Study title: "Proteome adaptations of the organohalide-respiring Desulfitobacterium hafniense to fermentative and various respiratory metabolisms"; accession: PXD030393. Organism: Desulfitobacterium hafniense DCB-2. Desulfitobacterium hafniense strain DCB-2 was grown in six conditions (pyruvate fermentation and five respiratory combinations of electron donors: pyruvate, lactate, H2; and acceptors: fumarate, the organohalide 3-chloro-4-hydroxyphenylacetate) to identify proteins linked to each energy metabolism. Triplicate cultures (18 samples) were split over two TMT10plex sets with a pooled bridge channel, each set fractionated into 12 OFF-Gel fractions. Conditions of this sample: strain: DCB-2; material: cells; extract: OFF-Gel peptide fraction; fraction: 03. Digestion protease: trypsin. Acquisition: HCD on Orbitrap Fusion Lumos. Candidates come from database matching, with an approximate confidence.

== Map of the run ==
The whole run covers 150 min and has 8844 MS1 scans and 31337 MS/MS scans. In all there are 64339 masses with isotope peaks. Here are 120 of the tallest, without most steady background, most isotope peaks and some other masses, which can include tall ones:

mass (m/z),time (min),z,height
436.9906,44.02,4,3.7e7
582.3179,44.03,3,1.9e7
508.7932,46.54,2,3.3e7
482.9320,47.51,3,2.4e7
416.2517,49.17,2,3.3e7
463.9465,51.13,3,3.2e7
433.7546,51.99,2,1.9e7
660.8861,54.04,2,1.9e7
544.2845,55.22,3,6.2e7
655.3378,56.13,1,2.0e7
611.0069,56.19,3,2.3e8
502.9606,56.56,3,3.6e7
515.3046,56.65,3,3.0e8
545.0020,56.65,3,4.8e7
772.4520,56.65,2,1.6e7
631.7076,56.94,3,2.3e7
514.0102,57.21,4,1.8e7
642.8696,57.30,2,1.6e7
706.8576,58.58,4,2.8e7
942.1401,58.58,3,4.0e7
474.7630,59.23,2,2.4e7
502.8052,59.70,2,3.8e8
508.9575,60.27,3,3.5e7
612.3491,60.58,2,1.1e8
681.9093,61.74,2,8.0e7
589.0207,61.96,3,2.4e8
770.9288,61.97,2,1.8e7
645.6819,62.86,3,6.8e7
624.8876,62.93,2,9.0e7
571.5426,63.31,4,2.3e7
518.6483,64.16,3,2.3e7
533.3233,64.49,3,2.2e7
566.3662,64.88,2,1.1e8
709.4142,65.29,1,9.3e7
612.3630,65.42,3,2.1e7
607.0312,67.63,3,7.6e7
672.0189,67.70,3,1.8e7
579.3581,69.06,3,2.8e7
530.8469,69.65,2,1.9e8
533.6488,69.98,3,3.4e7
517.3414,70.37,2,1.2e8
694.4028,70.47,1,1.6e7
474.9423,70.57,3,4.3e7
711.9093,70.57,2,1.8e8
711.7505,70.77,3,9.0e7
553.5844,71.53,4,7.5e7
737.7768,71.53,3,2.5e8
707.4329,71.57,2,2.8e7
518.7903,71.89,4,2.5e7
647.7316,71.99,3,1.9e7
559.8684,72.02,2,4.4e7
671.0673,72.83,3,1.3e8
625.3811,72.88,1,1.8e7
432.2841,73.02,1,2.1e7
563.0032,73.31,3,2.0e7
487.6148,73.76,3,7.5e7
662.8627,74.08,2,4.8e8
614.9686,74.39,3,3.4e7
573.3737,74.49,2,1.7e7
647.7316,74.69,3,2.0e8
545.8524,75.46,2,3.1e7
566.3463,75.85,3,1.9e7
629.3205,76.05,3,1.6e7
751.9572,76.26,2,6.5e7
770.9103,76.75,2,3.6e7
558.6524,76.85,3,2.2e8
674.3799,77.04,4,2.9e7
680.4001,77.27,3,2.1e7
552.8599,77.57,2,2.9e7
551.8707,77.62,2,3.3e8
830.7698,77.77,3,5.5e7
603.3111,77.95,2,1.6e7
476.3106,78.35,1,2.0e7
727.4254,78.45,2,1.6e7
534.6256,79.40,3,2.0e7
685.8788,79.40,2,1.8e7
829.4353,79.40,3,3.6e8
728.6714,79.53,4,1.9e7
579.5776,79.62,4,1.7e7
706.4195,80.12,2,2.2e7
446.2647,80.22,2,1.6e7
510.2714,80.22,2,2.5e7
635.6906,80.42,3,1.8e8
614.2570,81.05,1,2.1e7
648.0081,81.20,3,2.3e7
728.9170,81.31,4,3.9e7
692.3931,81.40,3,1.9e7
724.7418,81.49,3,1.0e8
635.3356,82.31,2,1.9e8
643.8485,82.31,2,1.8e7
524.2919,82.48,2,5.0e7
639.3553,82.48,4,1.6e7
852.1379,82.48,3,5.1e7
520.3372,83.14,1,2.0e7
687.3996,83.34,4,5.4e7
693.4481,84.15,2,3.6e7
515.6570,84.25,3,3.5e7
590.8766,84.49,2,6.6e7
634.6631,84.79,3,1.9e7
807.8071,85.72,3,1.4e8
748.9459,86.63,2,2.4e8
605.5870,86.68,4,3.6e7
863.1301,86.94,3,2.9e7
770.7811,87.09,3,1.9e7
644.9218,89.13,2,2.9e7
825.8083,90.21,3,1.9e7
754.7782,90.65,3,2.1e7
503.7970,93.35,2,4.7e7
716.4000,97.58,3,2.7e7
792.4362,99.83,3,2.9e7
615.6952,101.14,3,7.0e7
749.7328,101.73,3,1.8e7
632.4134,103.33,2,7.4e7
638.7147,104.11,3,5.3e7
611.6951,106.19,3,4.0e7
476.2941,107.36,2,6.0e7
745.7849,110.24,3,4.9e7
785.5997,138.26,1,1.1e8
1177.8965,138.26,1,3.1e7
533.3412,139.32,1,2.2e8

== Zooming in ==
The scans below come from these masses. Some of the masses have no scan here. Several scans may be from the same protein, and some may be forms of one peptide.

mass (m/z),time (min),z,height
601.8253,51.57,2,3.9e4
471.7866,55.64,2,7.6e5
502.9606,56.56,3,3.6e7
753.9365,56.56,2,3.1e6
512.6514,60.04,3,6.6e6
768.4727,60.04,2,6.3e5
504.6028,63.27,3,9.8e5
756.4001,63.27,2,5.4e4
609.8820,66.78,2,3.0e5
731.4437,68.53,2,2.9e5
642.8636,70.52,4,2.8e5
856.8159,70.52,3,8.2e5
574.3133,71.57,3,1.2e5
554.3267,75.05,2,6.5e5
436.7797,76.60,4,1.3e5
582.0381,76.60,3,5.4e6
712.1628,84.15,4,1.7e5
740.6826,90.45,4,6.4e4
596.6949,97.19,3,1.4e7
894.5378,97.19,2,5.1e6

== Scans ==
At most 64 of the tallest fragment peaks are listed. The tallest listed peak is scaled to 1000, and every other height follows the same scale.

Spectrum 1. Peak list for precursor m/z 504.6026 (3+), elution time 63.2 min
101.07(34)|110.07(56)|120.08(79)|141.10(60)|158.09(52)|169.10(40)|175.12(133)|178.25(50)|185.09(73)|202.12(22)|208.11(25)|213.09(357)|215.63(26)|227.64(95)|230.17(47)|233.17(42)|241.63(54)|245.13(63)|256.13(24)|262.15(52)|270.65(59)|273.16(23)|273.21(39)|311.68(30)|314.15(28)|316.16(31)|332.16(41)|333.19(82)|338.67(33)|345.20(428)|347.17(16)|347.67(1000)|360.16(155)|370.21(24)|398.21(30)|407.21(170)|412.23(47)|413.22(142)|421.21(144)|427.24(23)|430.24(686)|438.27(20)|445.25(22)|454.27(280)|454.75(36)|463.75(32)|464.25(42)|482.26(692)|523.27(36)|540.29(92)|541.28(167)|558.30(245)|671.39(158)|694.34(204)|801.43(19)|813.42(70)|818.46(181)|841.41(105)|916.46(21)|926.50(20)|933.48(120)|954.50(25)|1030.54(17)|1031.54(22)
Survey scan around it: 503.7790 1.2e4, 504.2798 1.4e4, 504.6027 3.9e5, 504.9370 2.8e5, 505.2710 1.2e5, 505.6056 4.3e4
Interpreted peaks: y1 +R = 175.12, y2 +S = 262.15, y3 +A = 333.19, y4 +P = 430.24, y4++ = 215.63, y5 +Q = 558.30, y6 +I = 671.39, y7 +F = 818.46, y8 +D = 933.48, y9 +P = 1030.54, b1 +(tmt)-D = 345.20, b2 +H = 482.26, b2++ = 241.63, b4 +PD = 694.34, b4++ = 347.67, b5 +F = 841.41, b5++ = 421.21, b6 +I = 954.50, y1-NH3 = 158.09, y2-NH3 = 245.13, y3-NH3 = 316.16, y4-H2O = 412.23, y4-NH3 = 413.22, y5-H2O = 540.29, y5-NH3 = 541.28, y5-H2O++ = 270.65, y7-NH3 = 801.43, y8-NH3 = 916.46, b2-H2O = 464.25, b4-H2O++ = 338.67, a2 = 454.27, a5 = 813.42, a6 = 926.50, PA-CO internal = 141.10, PA internal = 169.10, PD-CO internal = 185.09, PD internal = 213.09, PAS internal = 256.13, PDF internal = 360.16, imm Q = 101.07, imm H = 110.07, imm F = 120.08, cleaved tag = 230.17, y9 13C = 1031.54
Proposed peptide: (tmt)-DHPDFIQPASR, firm
Source protein: Methionine--tRNA ligase (metG, B8FY31)

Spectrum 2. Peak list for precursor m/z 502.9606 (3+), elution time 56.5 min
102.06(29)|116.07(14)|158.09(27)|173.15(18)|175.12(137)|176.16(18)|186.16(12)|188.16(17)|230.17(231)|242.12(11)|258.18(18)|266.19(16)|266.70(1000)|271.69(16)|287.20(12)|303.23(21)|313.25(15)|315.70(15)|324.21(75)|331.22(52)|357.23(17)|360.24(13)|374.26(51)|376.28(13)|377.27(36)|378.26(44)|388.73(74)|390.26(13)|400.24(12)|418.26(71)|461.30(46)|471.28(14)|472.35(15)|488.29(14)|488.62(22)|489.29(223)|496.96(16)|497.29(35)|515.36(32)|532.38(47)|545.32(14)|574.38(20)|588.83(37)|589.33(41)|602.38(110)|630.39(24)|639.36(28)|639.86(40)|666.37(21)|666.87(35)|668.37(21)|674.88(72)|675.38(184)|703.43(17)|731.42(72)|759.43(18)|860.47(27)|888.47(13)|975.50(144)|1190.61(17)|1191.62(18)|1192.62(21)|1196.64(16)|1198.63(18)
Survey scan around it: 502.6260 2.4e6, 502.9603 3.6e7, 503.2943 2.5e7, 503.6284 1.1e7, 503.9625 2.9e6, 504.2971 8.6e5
Interpreted peaks: y1 +R = 175.12, y2 +K(tmt) = 532.38, y2++ = 266.70, y3++ +D = 324.21, y4++ +E = 388.73, y7++ +ALE = 545.32, y8++ +S = 588.83, b1 +(tmt)-T = 331.22, b2 +S = 418.26, b3 +A = 489.29, b4 +L = 602.38, b5 +E = 731.42, b6 +E = 860.47, b7 +D = 975.50, y1-NH3 = 158.09, y2-NH3 = 515.36, y2-NH3++ = 258.18, y3-NH3 = 630.39, y3-NH3++ = 315.70, y4-NH3 = 759.43, y5-NH3 = 888.47, b2-H2O = 400.24, b3-H2O = 471.28, a1 = 303.23, a2 = 390.26, a3 = 461.30, a4 = 574.38, a5 = 703.43, parent-H2O+++ = 496.96, imm E = 102.06, cleaved tag = 230.17, y8++ 13C = 589.33
Proposed peptide: (tmt)-TSALEEDK(tmt)R, firm
Source protein: Multifunctional fusion protein (secD, B8FQU8)

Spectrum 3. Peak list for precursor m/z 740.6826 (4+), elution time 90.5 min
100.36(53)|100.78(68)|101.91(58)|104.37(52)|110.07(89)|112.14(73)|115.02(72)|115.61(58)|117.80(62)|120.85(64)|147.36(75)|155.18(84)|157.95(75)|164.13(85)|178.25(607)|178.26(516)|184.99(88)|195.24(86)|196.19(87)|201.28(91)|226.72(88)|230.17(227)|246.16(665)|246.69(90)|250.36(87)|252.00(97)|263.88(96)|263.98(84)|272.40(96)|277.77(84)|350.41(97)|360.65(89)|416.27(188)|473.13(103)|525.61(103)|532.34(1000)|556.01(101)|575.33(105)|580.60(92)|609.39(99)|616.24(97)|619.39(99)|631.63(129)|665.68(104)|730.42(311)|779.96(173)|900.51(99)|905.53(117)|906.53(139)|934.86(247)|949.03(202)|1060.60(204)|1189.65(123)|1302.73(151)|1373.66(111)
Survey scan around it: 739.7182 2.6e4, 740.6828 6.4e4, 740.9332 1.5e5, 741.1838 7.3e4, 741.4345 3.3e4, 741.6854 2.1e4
Interpreted peaks: y2 +AR = 246.16, y5++ +LK(tmt)D = 416.27, y8 +GGD = 1060.60, y9 +E = 1189.65, y10 +I = 1302.73, y15++ = 900.51, y16++ +P = 949.03, b5++ = 532.34, b9++ = 730.42, b10++ +V = 779.96, b19+++ = 905.53, cleaved tag = 230.17
Proposed peptide: (tmt)-LTFK(tmt)DPQGNVVIEGGDLK(tmt)DAR, good
Source protein: Multifunctional fusion protein (secD, B8FQU8)

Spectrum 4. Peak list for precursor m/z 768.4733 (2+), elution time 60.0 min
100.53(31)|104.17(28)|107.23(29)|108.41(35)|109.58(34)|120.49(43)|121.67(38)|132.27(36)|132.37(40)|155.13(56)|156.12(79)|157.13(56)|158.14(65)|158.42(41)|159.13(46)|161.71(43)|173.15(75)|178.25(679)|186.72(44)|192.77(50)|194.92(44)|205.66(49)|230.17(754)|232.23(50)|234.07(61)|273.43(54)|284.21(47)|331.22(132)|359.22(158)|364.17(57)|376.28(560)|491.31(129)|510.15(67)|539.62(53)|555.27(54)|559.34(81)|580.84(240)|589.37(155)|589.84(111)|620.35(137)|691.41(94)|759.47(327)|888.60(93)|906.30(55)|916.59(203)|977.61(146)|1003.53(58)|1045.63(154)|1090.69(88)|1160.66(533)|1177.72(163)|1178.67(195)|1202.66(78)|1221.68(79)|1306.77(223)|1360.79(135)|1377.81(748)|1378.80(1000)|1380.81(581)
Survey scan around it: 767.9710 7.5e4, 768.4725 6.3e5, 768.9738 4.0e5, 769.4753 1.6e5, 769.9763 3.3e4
Interpreted peaks: y1 +K(tmt) = 376.28, y2 +D = 491.31, y3 +E = 620.35, y4 +K(tmt) = 977.61, y5 +L = 1090.69, y6 +S = 1177.72, y6++ = 589.37, b1 +(tmt)-E = 359.22, b3 +SL = 559.34, b4 +K(tmt) = 916.59, b5 +E = 1045.63, b6 +D = 1160.66, b6++ = 580.84, a1 = 331.22, a4 = 888.60, parent-H2O++ = 759.47, cleaved tag = 230.17
Proposed peptide: (tmt)-ESLK(tmt)EDK(tmt), firm
Source protein: Multifunctional fusion protein (secD, B8FQU8)

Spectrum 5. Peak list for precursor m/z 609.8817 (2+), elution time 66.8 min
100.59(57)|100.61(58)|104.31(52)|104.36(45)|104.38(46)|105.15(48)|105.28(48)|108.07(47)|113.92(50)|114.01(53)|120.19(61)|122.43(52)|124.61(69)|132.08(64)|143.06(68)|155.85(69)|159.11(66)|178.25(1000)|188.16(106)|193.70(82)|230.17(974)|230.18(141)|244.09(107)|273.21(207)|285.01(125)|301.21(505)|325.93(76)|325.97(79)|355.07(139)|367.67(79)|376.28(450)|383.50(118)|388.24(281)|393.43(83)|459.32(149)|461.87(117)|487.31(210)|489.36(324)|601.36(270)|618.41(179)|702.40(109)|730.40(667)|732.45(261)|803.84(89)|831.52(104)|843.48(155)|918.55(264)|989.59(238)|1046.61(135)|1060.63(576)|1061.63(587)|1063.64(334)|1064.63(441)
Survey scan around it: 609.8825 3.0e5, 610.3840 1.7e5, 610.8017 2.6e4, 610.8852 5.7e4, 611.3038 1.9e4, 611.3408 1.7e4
Interpreted peaks: y1 +K(tmt) = 376.28, y2 +I = 489.36, y3 +E = 618.41, y4 +N = 732.45, y5 +V = 831.52, y6 +S = 918.55, b1 +(tmt)-A = 301.21, b2 +S = 388.24, b3 +V = 487.31, b4 +N = 601.36, b5 +E = 730.40, b6 +I = 843.48, a1 = 273.21, a3 = 459.32, a5 = 702.40, cleaved tag = 230.17
Proposed peptide: (tmt)-ASVNEIK(tmt), firm
Source protein: Methionine--tRNA ligase (metG, B8FY31)

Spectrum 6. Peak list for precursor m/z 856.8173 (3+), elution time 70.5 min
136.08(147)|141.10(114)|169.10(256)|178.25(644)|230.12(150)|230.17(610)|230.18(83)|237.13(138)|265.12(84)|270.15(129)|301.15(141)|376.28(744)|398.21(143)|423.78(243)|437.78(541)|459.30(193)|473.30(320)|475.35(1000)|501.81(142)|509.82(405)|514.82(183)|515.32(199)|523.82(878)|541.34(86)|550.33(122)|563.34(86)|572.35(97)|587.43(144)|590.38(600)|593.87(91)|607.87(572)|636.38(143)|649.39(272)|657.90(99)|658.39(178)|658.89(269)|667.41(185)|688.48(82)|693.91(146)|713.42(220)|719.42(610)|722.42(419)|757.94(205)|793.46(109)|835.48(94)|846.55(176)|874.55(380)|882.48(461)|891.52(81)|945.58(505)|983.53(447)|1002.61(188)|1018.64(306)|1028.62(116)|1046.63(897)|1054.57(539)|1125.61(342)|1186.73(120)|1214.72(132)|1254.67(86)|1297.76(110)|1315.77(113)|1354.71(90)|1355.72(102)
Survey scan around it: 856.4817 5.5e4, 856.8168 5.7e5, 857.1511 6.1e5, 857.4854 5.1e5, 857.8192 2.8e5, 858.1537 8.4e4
Interpreted peaks: y1 +K(tmt) = 376.28, y2 +V = 475.35, y3 +D = 590.38, y4 +E = 719.42, y5 +Y = 882.48, y6 +T = 983.53, y7 +A = 1054.57, y8 +A = 1125.61, y10 +TQ = 1354.71, b1 +(tmt)-K(tmt) = 587.43, b2 +T = 688.48, b4 +GE = 874.55, b4++ = 437.78, b5 +A = 945.58, b5++ = 473.30, b6 +T = 1046.63, b6++ = 523.82, b7++ +P = 572.35, b8 +A = 1214.72, b8++ = 607.87, b9 +T = 1315.77, b9++ = 658.39, b10++ +Q = 722.42, b11++ +A = 757.94, b12++ +A = 793.46, b6-H2O = 1028.62, b6-H2O++ = 514.82, b7-H2O++ = 563.34, b9-H2O = 1297.76, b9-H2O++ = 649.39, b10-H2O++ = 713.42, a4 = 846.55, a6 = 1018.64, a8 = 1186.73, PA-CO internal = 141.10, PA internal = 169.10, TQ internal = 230.12, TY-CO internal = 237.13, TY internal = 265.12, ATP internal = 270.15, ATQ internal = 301.15, PATQ internal = 398.21, imm Y = 136.08, cleaved tag = 230.17, b6-H2O++ 13C = 515.32, b9++ 13C = 658.89, y10 13C = 1355.72
Proposed peptide: (tmt)-K(tmt)TGEATPATQAATYEDVK(tmt), firm
Source protein: Multifunctional fusion protein (secD, B8FQU8)

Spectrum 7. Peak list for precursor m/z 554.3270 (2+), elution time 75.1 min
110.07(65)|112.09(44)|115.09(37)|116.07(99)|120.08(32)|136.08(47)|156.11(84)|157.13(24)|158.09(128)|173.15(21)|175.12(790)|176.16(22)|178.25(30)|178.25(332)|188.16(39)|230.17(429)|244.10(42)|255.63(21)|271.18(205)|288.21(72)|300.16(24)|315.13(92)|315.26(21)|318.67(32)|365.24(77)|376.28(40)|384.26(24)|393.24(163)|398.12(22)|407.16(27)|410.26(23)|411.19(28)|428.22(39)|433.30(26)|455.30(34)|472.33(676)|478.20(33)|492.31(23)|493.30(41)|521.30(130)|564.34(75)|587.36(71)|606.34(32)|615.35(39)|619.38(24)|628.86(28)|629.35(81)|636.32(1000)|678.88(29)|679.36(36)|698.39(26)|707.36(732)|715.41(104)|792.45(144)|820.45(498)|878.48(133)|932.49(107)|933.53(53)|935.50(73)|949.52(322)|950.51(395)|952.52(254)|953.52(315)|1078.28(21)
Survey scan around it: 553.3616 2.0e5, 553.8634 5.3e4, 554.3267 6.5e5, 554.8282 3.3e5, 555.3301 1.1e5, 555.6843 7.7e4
Interpreted peaks: y1 +R = 175.12, y2 +L = 288.21, y4 +AL = 472.33, y5 +D = 587.36, y6 +Q = 715.41, b1 +(tmt)-Y = 393.24, b2 +Q = 521.30, b3 +D = 636.32, b4 +A = 707.36, b5 +L = 820.45, b6 +L = 933.53, y1-NH3 = 158.09, y2-NH3 = 271.18, y3-NH3 = 384.26, y4-NH3 = 455.30, y6-NH3 = 698.39, a1 = 365.24, a2 = 493.30, a4 = 679.36, a5 = 792.45, QD internal = 244.10, DAL internal = 300.16, QDA internal = 315.13, QDAL internal = 428.22, imm R-NH3 = 112.09, imm Y = 136.08, cleaved tag = 230.17
Proposed peptide: (tmt)-YQDALLR, firm
Source protein: Methionine--tRNA ligase (metG, B8FY31)

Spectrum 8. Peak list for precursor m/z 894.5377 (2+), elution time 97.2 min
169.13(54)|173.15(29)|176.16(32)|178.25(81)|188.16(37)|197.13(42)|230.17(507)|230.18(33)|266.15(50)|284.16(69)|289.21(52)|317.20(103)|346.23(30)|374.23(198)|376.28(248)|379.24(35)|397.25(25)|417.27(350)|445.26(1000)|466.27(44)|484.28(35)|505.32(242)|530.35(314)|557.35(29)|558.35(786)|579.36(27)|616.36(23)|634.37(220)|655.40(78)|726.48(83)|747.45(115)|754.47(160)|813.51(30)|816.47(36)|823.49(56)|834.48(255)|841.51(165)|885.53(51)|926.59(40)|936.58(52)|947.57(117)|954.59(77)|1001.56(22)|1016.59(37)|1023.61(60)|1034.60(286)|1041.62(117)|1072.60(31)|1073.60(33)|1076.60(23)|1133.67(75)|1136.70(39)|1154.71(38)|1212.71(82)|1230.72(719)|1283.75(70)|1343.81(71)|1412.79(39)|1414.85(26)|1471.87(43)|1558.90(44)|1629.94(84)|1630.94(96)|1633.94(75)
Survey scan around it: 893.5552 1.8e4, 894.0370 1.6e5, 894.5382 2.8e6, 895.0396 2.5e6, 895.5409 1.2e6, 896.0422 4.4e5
Interpreted peaks: y1 +K(tmt) = 376.28, y2 +E = 505.32, y3 +E = 634.37, y4 +I = 747.45, y5 +S = 834.48, y6 +L = 947.57, y7 +S = 1034.60, y8 +V = 1133.67, y9 +P = 1230.72, y10 +L = 1343.81, y11 +A = 1414.85, y12 +G = 1471.87, b1 +(tmt)-S = 317.20, b2 +G = 374.23, b3 +A = 445.26, b4 +L = 558.35, b5 +P = 655.40, b6 +V = 754.47, b7 +S = 841.51, b8 +L = 954.59, b9 +S = 1041.62, b10 +I = 1154.71, b11 +E = 1283.75, b12 +E = 1412.79, y3-H2O = 616.36, y5-H2O = 816.47, y7-H2O = 1016.59, y9-H2O = 1212.71, b7-H2O = 823.49, b8-H2O = 936.58, b9-H2O = 1023.61, b10-H2O = 1136.70, a1 = 289.21, a2 = 346.23, a3 = 417.27, a4 = 530.35, a6 = 726.48, a7 = 813.51, a8 = 926.59, parent-H2O++ = 885.53, PV-CO internal = 169.13, PV internal = 197.13, PVS-H2O internal = 266.15, PVS internal = 284.16, LPVS internal = 397.25, PVSLS internal = 484.28, cleaved tag = 230.17
Proposed peptide: (tmt)-SGALPVSLSIEEK(tmt), firm
Source protein: Multifunctional fusion protein (secD, B8FQU8)

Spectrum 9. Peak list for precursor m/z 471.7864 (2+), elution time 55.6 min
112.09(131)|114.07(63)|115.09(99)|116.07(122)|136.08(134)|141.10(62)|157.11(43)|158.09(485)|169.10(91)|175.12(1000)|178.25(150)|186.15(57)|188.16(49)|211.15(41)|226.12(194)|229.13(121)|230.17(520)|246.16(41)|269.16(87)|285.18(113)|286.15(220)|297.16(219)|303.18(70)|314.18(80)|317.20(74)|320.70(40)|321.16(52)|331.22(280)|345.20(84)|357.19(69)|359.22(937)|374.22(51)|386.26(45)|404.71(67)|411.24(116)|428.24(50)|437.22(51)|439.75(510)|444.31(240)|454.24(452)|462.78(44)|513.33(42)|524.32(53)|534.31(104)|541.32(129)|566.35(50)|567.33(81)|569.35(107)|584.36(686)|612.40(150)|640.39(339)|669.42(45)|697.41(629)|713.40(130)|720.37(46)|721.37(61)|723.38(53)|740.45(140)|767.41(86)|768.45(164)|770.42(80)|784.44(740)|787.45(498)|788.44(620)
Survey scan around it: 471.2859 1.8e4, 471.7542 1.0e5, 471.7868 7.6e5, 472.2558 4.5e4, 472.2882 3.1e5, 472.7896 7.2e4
Interpreted peaks: y1 +R = 175.12, y2 +A = 246.16, y3 +G = 303.18, y4 +A = 374.22, y6 +LP = 584.36, b1 +(tmt)-E = 359.22, b3 +LP = 569.35, b4 +A = 640.39, b5 +G = 697.41, b6 +A = 768.45, y1-H2O = 157.11, y1-NH3 = 158.09, y2-NH3 = 229.13, y3-NH3 = 286.15, y4-NH3 = 357.19, y5-NH3 = 454.24, y6-NH3 = 567.33, a1 = 331.22, a2 = 444.31, a4 = 612.40, a5 = 669.42, a6 = 740.45, parent-H2O++ = 462.78, PA-CO internal = 141.10, PA internal = 169.10, LP internal = 211.15, PAG internal = 226.12, PAGA internal = 297.16, imm R-NH3 = 112.09, cleaved tag = 230.17
Proposed peptide: (tmt)-ELPAGAR, tentative
Source protein: Methionine--tRNA ligase (metG, B8FY31), if the peptide is right

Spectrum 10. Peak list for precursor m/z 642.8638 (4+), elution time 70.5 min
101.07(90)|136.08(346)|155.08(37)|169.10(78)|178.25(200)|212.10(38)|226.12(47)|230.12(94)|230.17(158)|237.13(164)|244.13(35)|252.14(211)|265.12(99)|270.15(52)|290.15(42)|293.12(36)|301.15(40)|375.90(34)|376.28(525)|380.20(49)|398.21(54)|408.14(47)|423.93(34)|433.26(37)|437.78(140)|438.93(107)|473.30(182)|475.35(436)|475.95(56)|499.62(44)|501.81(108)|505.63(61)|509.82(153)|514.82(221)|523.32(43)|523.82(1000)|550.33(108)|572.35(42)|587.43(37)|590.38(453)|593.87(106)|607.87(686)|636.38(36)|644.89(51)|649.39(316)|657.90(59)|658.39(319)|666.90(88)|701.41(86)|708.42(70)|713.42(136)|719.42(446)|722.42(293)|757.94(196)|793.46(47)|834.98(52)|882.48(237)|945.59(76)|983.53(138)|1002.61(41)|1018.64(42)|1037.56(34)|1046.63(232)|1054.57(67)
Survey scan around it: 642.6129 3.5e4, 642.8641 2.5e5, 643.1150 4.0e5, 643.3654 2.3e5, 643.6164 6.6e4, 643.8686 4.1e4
Same neutral mass as scan 6, at another charge and at about the same time. Shared peaks include that scan's b12++, y1, y2, y3, y4, y5, y6 and y7.
Interpreted peaks: y1 +K(tmt) = 376.28, y2 +V = 475.35, y3 +D = 590.38, y4 +E = 719.42, y5 +Y = 882.48, y6 +T = 983.53, y7 +A = 1054.57, b1 +(tmt)-K(tmt) = 587.43, b4++ +TGE = 437.78, b5 +A = 945.59, b5++ = 473.30, b6 +T = 1046.63, b6++ = 523.82, b7++ +P = 572.35, b8++ +A = 607.87, b9++ +T = 658.39, b10++ +Q = 722.42, b11++ +A = 757.94, b12++ +A = 793.46, y4-H2O = 701.41, b6-H2O++ = 514.82, b9-H2O++ = 649.39, b10-H2O++ = 713.42, b13-H2O++ = 834.98, a6 = 1018.64, PA internal = 169.10, TQ-H2O internal = 212.10, AAT-H2O internal = 226.12, TQ internal = 230.12, TY-CO internal = 237.13, AAT internal = 244.13, ATP-H2O internal = 252.14, TY internal = 265.12, ATP internal = 270.15, YE internal = 293.12, ATQ internal = 301.15, PATQ internal = 398.21, YED internal = 408.14, imm Q = 101.07, imm Y = 136.08, cleaved tag = 230.17
Proposed peptide: (tmt)-K(tmt)TGEATPATQAATYEDVK(tmt), firm
Source protein: Multifunctional fusion protein (secD, B8FQU8)

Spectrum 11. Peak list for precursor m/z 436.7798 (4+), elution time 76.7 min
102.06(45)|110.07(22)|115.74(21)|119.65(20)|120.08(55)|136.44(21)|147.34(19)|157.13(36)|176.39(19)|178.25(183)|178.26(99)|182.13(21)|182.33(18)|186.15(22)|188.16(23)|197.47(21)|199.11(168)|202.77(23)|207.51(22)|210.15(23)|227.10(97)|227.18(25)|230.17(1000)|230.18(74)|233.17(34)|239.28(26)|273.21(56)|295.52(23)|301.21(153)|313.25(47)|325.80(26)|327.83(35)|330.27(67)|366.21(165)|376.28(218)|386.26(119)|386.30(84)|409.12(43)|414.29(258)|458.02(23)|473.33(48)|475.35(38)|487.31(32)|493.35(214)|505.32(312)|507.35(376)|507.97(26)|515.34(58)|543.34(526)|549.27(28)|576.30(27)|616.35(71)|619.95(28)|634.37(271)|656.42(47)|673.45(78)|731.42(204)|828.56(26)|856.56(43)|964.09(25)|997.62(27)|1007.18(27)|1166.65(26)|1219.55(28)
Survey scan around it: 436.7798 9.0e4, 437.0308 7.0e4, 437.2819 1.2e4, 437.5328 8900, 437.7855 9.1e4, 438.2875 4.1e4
Interpreted peaks: y1 +K(tmt) = 376.28, y2 +E = 505.32, y3 +E = 634.37, y4 +P = 731.42, y4++ = 366.21, b1 +(tmt)-A = 301.21, b2 +I = 414.29, b3 +E = 543.34, b4 +L = 656.42, b5++ +K(tmt) = 507.35, y2-H2O = 487.31, y3-H2O = 616.35, a1 = 273.21, a2 = 386.30, a3 = 515.34, PE-CO internal = 199.11, PE internal = 227.10, imm E = 102.06, cleaved tag = 230.17
Proposed peptide: (tmt)-AIELK(tmt)PEEK(tmt), firm
Source protein: Putative aminopeptidase (Dhaf_2391, B8FTI6)

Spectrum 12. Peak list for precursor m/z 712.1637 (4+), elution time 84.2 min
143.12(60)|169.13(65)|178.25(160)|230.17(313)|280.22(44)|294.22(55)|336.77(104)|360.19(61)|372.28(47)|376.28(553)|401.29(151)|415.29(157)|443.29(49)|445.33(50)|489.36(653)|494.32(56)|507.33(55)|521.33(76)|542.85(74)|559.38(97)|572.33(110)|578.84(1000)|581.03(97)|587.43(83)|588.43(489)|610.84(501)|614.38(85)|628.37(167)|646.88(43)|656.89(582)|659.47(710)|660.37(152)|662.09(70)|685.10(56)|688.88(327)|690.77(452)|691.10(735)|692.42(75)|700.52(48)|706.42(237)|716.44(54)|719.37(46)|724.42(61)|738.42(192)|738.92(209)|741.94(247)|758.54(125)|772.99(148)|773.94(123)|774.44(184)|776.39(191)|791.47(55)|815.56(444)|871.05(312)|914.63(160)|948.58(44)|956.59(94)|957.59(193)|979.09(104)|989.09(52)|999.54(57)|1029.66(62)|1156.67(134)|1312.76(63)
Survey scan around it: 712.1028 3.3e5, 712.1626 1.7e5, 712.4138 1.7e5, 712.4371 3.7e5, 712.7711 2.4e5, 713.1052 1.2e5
Interpreted peaks: y3++ +K(tmt)K(tmt)R = 445.33, y5++ +LD = 559.38, y8++ +QAD = 716.44, y9++ +I = 772.99, y11++ +PV = 871.05, y11+++ = 581.03, y13++ +SE = 979.09, b2 +(tmt)-VN = 443.29, b3 +E = 572.33, b4 +M(ox) = 719.37, b5 +G = 776.39, y4-NH3++ = 494.32, a2 = 415.29, cleaved tag = 230.17
Proposed peptide: (tmt)-VNEM(ox)GLSEPVIQADLDK(tmt)K(tmt)R, good
Source protein: Multifunctional fusion protein (secD, B8FQU8)
Probably co-isolated: (tmt)-K(tmt)IEM(ox)EDVGVAVIK(tmt) [z=3] - y1 = 376.28, y2 = 489.36, y3 = 588.43, y4 = 659.47, b2 = 700.52, y5 = 758.54, y6 = 815.56, y7 = 914.63, y8 = 1029.66

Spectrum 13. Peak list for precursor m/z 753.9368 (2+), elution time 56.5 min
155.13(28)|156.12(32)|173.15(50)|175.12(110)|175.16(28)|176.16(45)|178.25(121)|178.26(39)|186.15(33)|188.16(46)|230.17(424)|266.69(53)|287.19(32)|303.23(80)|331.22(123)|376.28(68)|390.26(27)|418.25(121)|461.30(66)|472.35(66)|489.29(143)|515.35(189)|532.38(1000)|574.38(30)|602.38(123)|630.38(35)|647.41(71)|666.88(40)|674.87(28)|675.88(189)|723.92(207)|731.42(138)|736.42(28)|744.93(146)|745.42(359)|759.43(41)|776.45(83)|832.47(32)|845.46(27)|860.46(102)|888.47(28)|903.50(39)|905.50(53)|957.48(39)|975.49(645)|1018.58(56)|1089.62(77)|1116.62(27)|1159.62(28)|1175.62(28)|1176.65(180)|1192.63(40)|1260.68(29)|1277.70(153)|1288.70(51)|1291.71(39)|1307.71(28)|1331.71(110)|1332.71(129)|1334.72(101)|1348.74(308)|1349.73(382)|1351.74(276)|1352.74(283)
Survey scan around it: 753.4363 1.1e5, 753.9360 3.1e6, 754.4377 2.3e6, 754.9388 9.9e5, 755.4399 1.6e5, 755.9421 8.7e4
The same neutral mass as scan 2, in a different charge state and at about the same time. Shared peaks include that scan's b2, b3, b4, b5, b6, b7, y1 and y2.
Interpreted peaks: y1 +R = 175.12, y2 +K(tmt) = 532.38, y3 +D = 647.41, y4 +E = 776.45, y5 +E = 905.50, y6 +L = 1018.58, y7 +A = 1089.62, y8 +S = 1176.65, b1 +(tmt)-T = 331.22, b2 +S = 418.25, b3 +A = 489.29, b4 +L = 602.38, b5 +E = 731.42, b6 +E = 860.46, b7 +D = 975.49, b8++ +K(tmt) = 666.88, y2-NH3 = 515.35, y3-NH3 = 630.38, y4-NH3 = 759.43, y5-NH3 = 888.47, y8-NH3 = 1159.62, b7-H2O = 957.48, a1 = 303.23, a2 = 390.26, a3 = 461.30, a4 = 574.38, a6 = 832.47, parent-H2O++ = 744.93, parent-NH3++ = 745.42, cleaved tag = 230.17
Proposed peptide: (tmt)-TSALEEDK(tmt)R, firm
Source protein: Multifunctional fusion protein (secD, B8FQU8)

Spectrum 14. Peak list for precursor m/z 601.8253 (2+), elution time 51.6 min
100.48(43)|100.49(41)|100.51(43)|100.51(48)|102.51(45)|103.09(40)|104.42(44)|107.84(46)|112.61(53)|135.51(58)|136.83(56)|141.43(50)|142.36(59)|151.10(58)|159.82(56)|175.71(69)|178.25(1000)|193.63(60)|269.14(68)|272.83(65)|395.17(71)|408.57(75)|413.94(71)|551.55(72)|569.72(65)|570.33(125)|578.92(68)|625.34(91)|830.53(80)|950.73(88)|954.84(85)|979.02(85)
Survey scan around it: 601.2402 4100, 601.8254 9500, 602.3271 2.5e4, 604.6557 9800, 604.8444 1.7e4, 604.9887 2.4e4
Interpreted peaks: none
Proposed peptide: no reliable match

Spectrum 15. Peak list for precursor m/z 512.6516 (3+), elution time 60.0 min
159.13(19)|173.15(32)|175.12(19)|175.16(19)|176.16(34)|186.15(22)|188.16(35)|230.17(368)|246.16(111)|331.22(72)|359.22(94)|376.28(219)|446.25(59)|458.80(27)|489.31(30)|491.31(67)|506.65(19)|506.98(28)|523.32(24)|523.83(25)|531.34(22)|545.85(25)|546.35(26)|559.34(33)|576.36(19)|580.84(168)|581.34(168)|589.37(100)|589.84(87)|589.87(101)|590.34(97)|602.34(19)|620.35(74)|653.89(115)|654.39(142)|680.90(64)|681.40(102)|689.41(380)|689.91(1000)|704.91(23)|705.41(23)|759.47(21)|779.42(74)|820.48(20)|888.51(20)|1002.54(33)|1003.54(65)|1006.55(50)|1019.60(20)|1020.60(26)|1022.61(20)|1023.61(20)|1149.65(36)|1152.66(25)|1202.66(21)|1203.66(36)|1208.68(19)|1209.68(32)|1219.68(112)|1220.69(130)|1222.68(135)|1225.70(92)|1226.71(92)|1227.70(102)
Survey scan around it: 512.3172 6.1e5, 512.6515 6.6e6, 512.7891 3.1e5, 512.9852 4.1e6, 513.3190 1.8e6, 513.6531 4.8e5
Same neutral mass as scan 4, in a different charge state and at about the same time. Shared peaks include that scan's b1, b3, b6++, y1, y2, y3 and y6++.
Interpreted peaks: y1 +K(tmt) = 376.28, y2 +D = 491.31, y2++ = 246.16, y3 +E = 620.35, y4++ +K(tmt) = 489.31, y5++ +L = 545.85, y6++ +S = 589.37, b1 +(tmt)-E = 359.22, b2 +S = 446.25, b3 +L = 559.34, b4++ +K(tmt) = 458.80, b5++ +E = 523.32, b6++ +D = 580.84, y3-H2O = 602.34, a1 = 331.22, a3 = 531.34, parent-H2O+++ = 506.65, cleaved tag = 230.17, parent-H2O+++ 13C = 506.98, b5++ 13C = 523.83, y5++ 13C = 546.35, b6++ 13C = 581.34, y6++ 13C = 589.87
Proposed peptide: (tmt)-ESLK(tmt)EDK(tmt), firm
Source protein: Multifunctional fusion protein (secD, B8FQU8)

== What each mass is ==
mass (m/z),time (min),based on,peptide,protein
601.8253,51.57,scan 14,unknown,-
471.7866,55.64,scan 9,(tmt)-ELPAGAR (uncertain),"metG, if the peptide is right"
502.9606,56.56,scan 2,(tmt)-TSALEEDK(tmt)R,secD
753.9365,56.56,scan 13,(tmt)-TSALEEDK(tmt)R,secD
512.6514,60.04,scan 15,(tmt)-ESLK(tmt)EDK(tmt),secD
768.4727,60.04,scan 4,(tmt)-ESLK(tmt)EDK(tmt),secD
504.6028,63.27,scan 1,(tmt)-DHPDFIQPASR,metG
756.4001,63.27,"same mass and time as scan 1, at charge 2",(tmt)-DHPDFIQPASR,metG
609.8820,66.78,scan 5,(tmt)-ASVNEIK(tmt),metG
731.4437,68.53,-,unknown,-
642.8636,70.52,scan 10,(tmt)-K(tmt)TGEATPATQAATYEDVK(tmt),secD
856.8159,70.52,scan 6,(tmt)-K(tmt)TGEATPATQAATYEDVK(tmt),secD
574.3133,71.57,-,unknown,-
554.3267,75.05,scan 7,(tmt)-YQDALLR,metG
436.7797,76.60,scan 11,(tmt)-AIELK(tmt)PEEK(tmt),Putative aminopeptidase (B8FTI6)
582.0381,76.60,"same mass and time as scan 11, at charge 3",(tmt)-AIELK(tmt)PEEK(tmt),Putative aminopeptidase (B8FTI6)
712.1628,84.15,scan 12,(tmt)-VNEM(ox)GLSEPVIQADLDK(tmt)K(tmt)R,secD
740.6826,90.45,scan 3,(tmt)-LTFK(tmt)DPQGNVVIEGGDLK(tmt)DAR,secD
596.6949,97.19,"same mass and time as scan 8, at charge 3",(tmt)-SGALPVSLSIEEK(tmt),secD
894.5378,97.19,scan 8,(tmt)-SGALPVSLSIEEK(tmt),secD

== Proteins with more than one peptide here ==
- Scans 1, 5 and 7: 3 peptides of Methionine--tRNA ligase (metG, B8FY31). These scans cover residues 166-172, 176-186 and 518-524 of its 647 residues. Scan 9 may belong here too.
- Scans 2, 3, 4, 6, 8, 10, 12, 13 and 15: 6 peptides of Multifunctional fusion protein (secD, B8FQU8). These scans cover residues 75-93, 117-137, 214-226, 415-432, 520-528 and 545-551 of its 735 residues.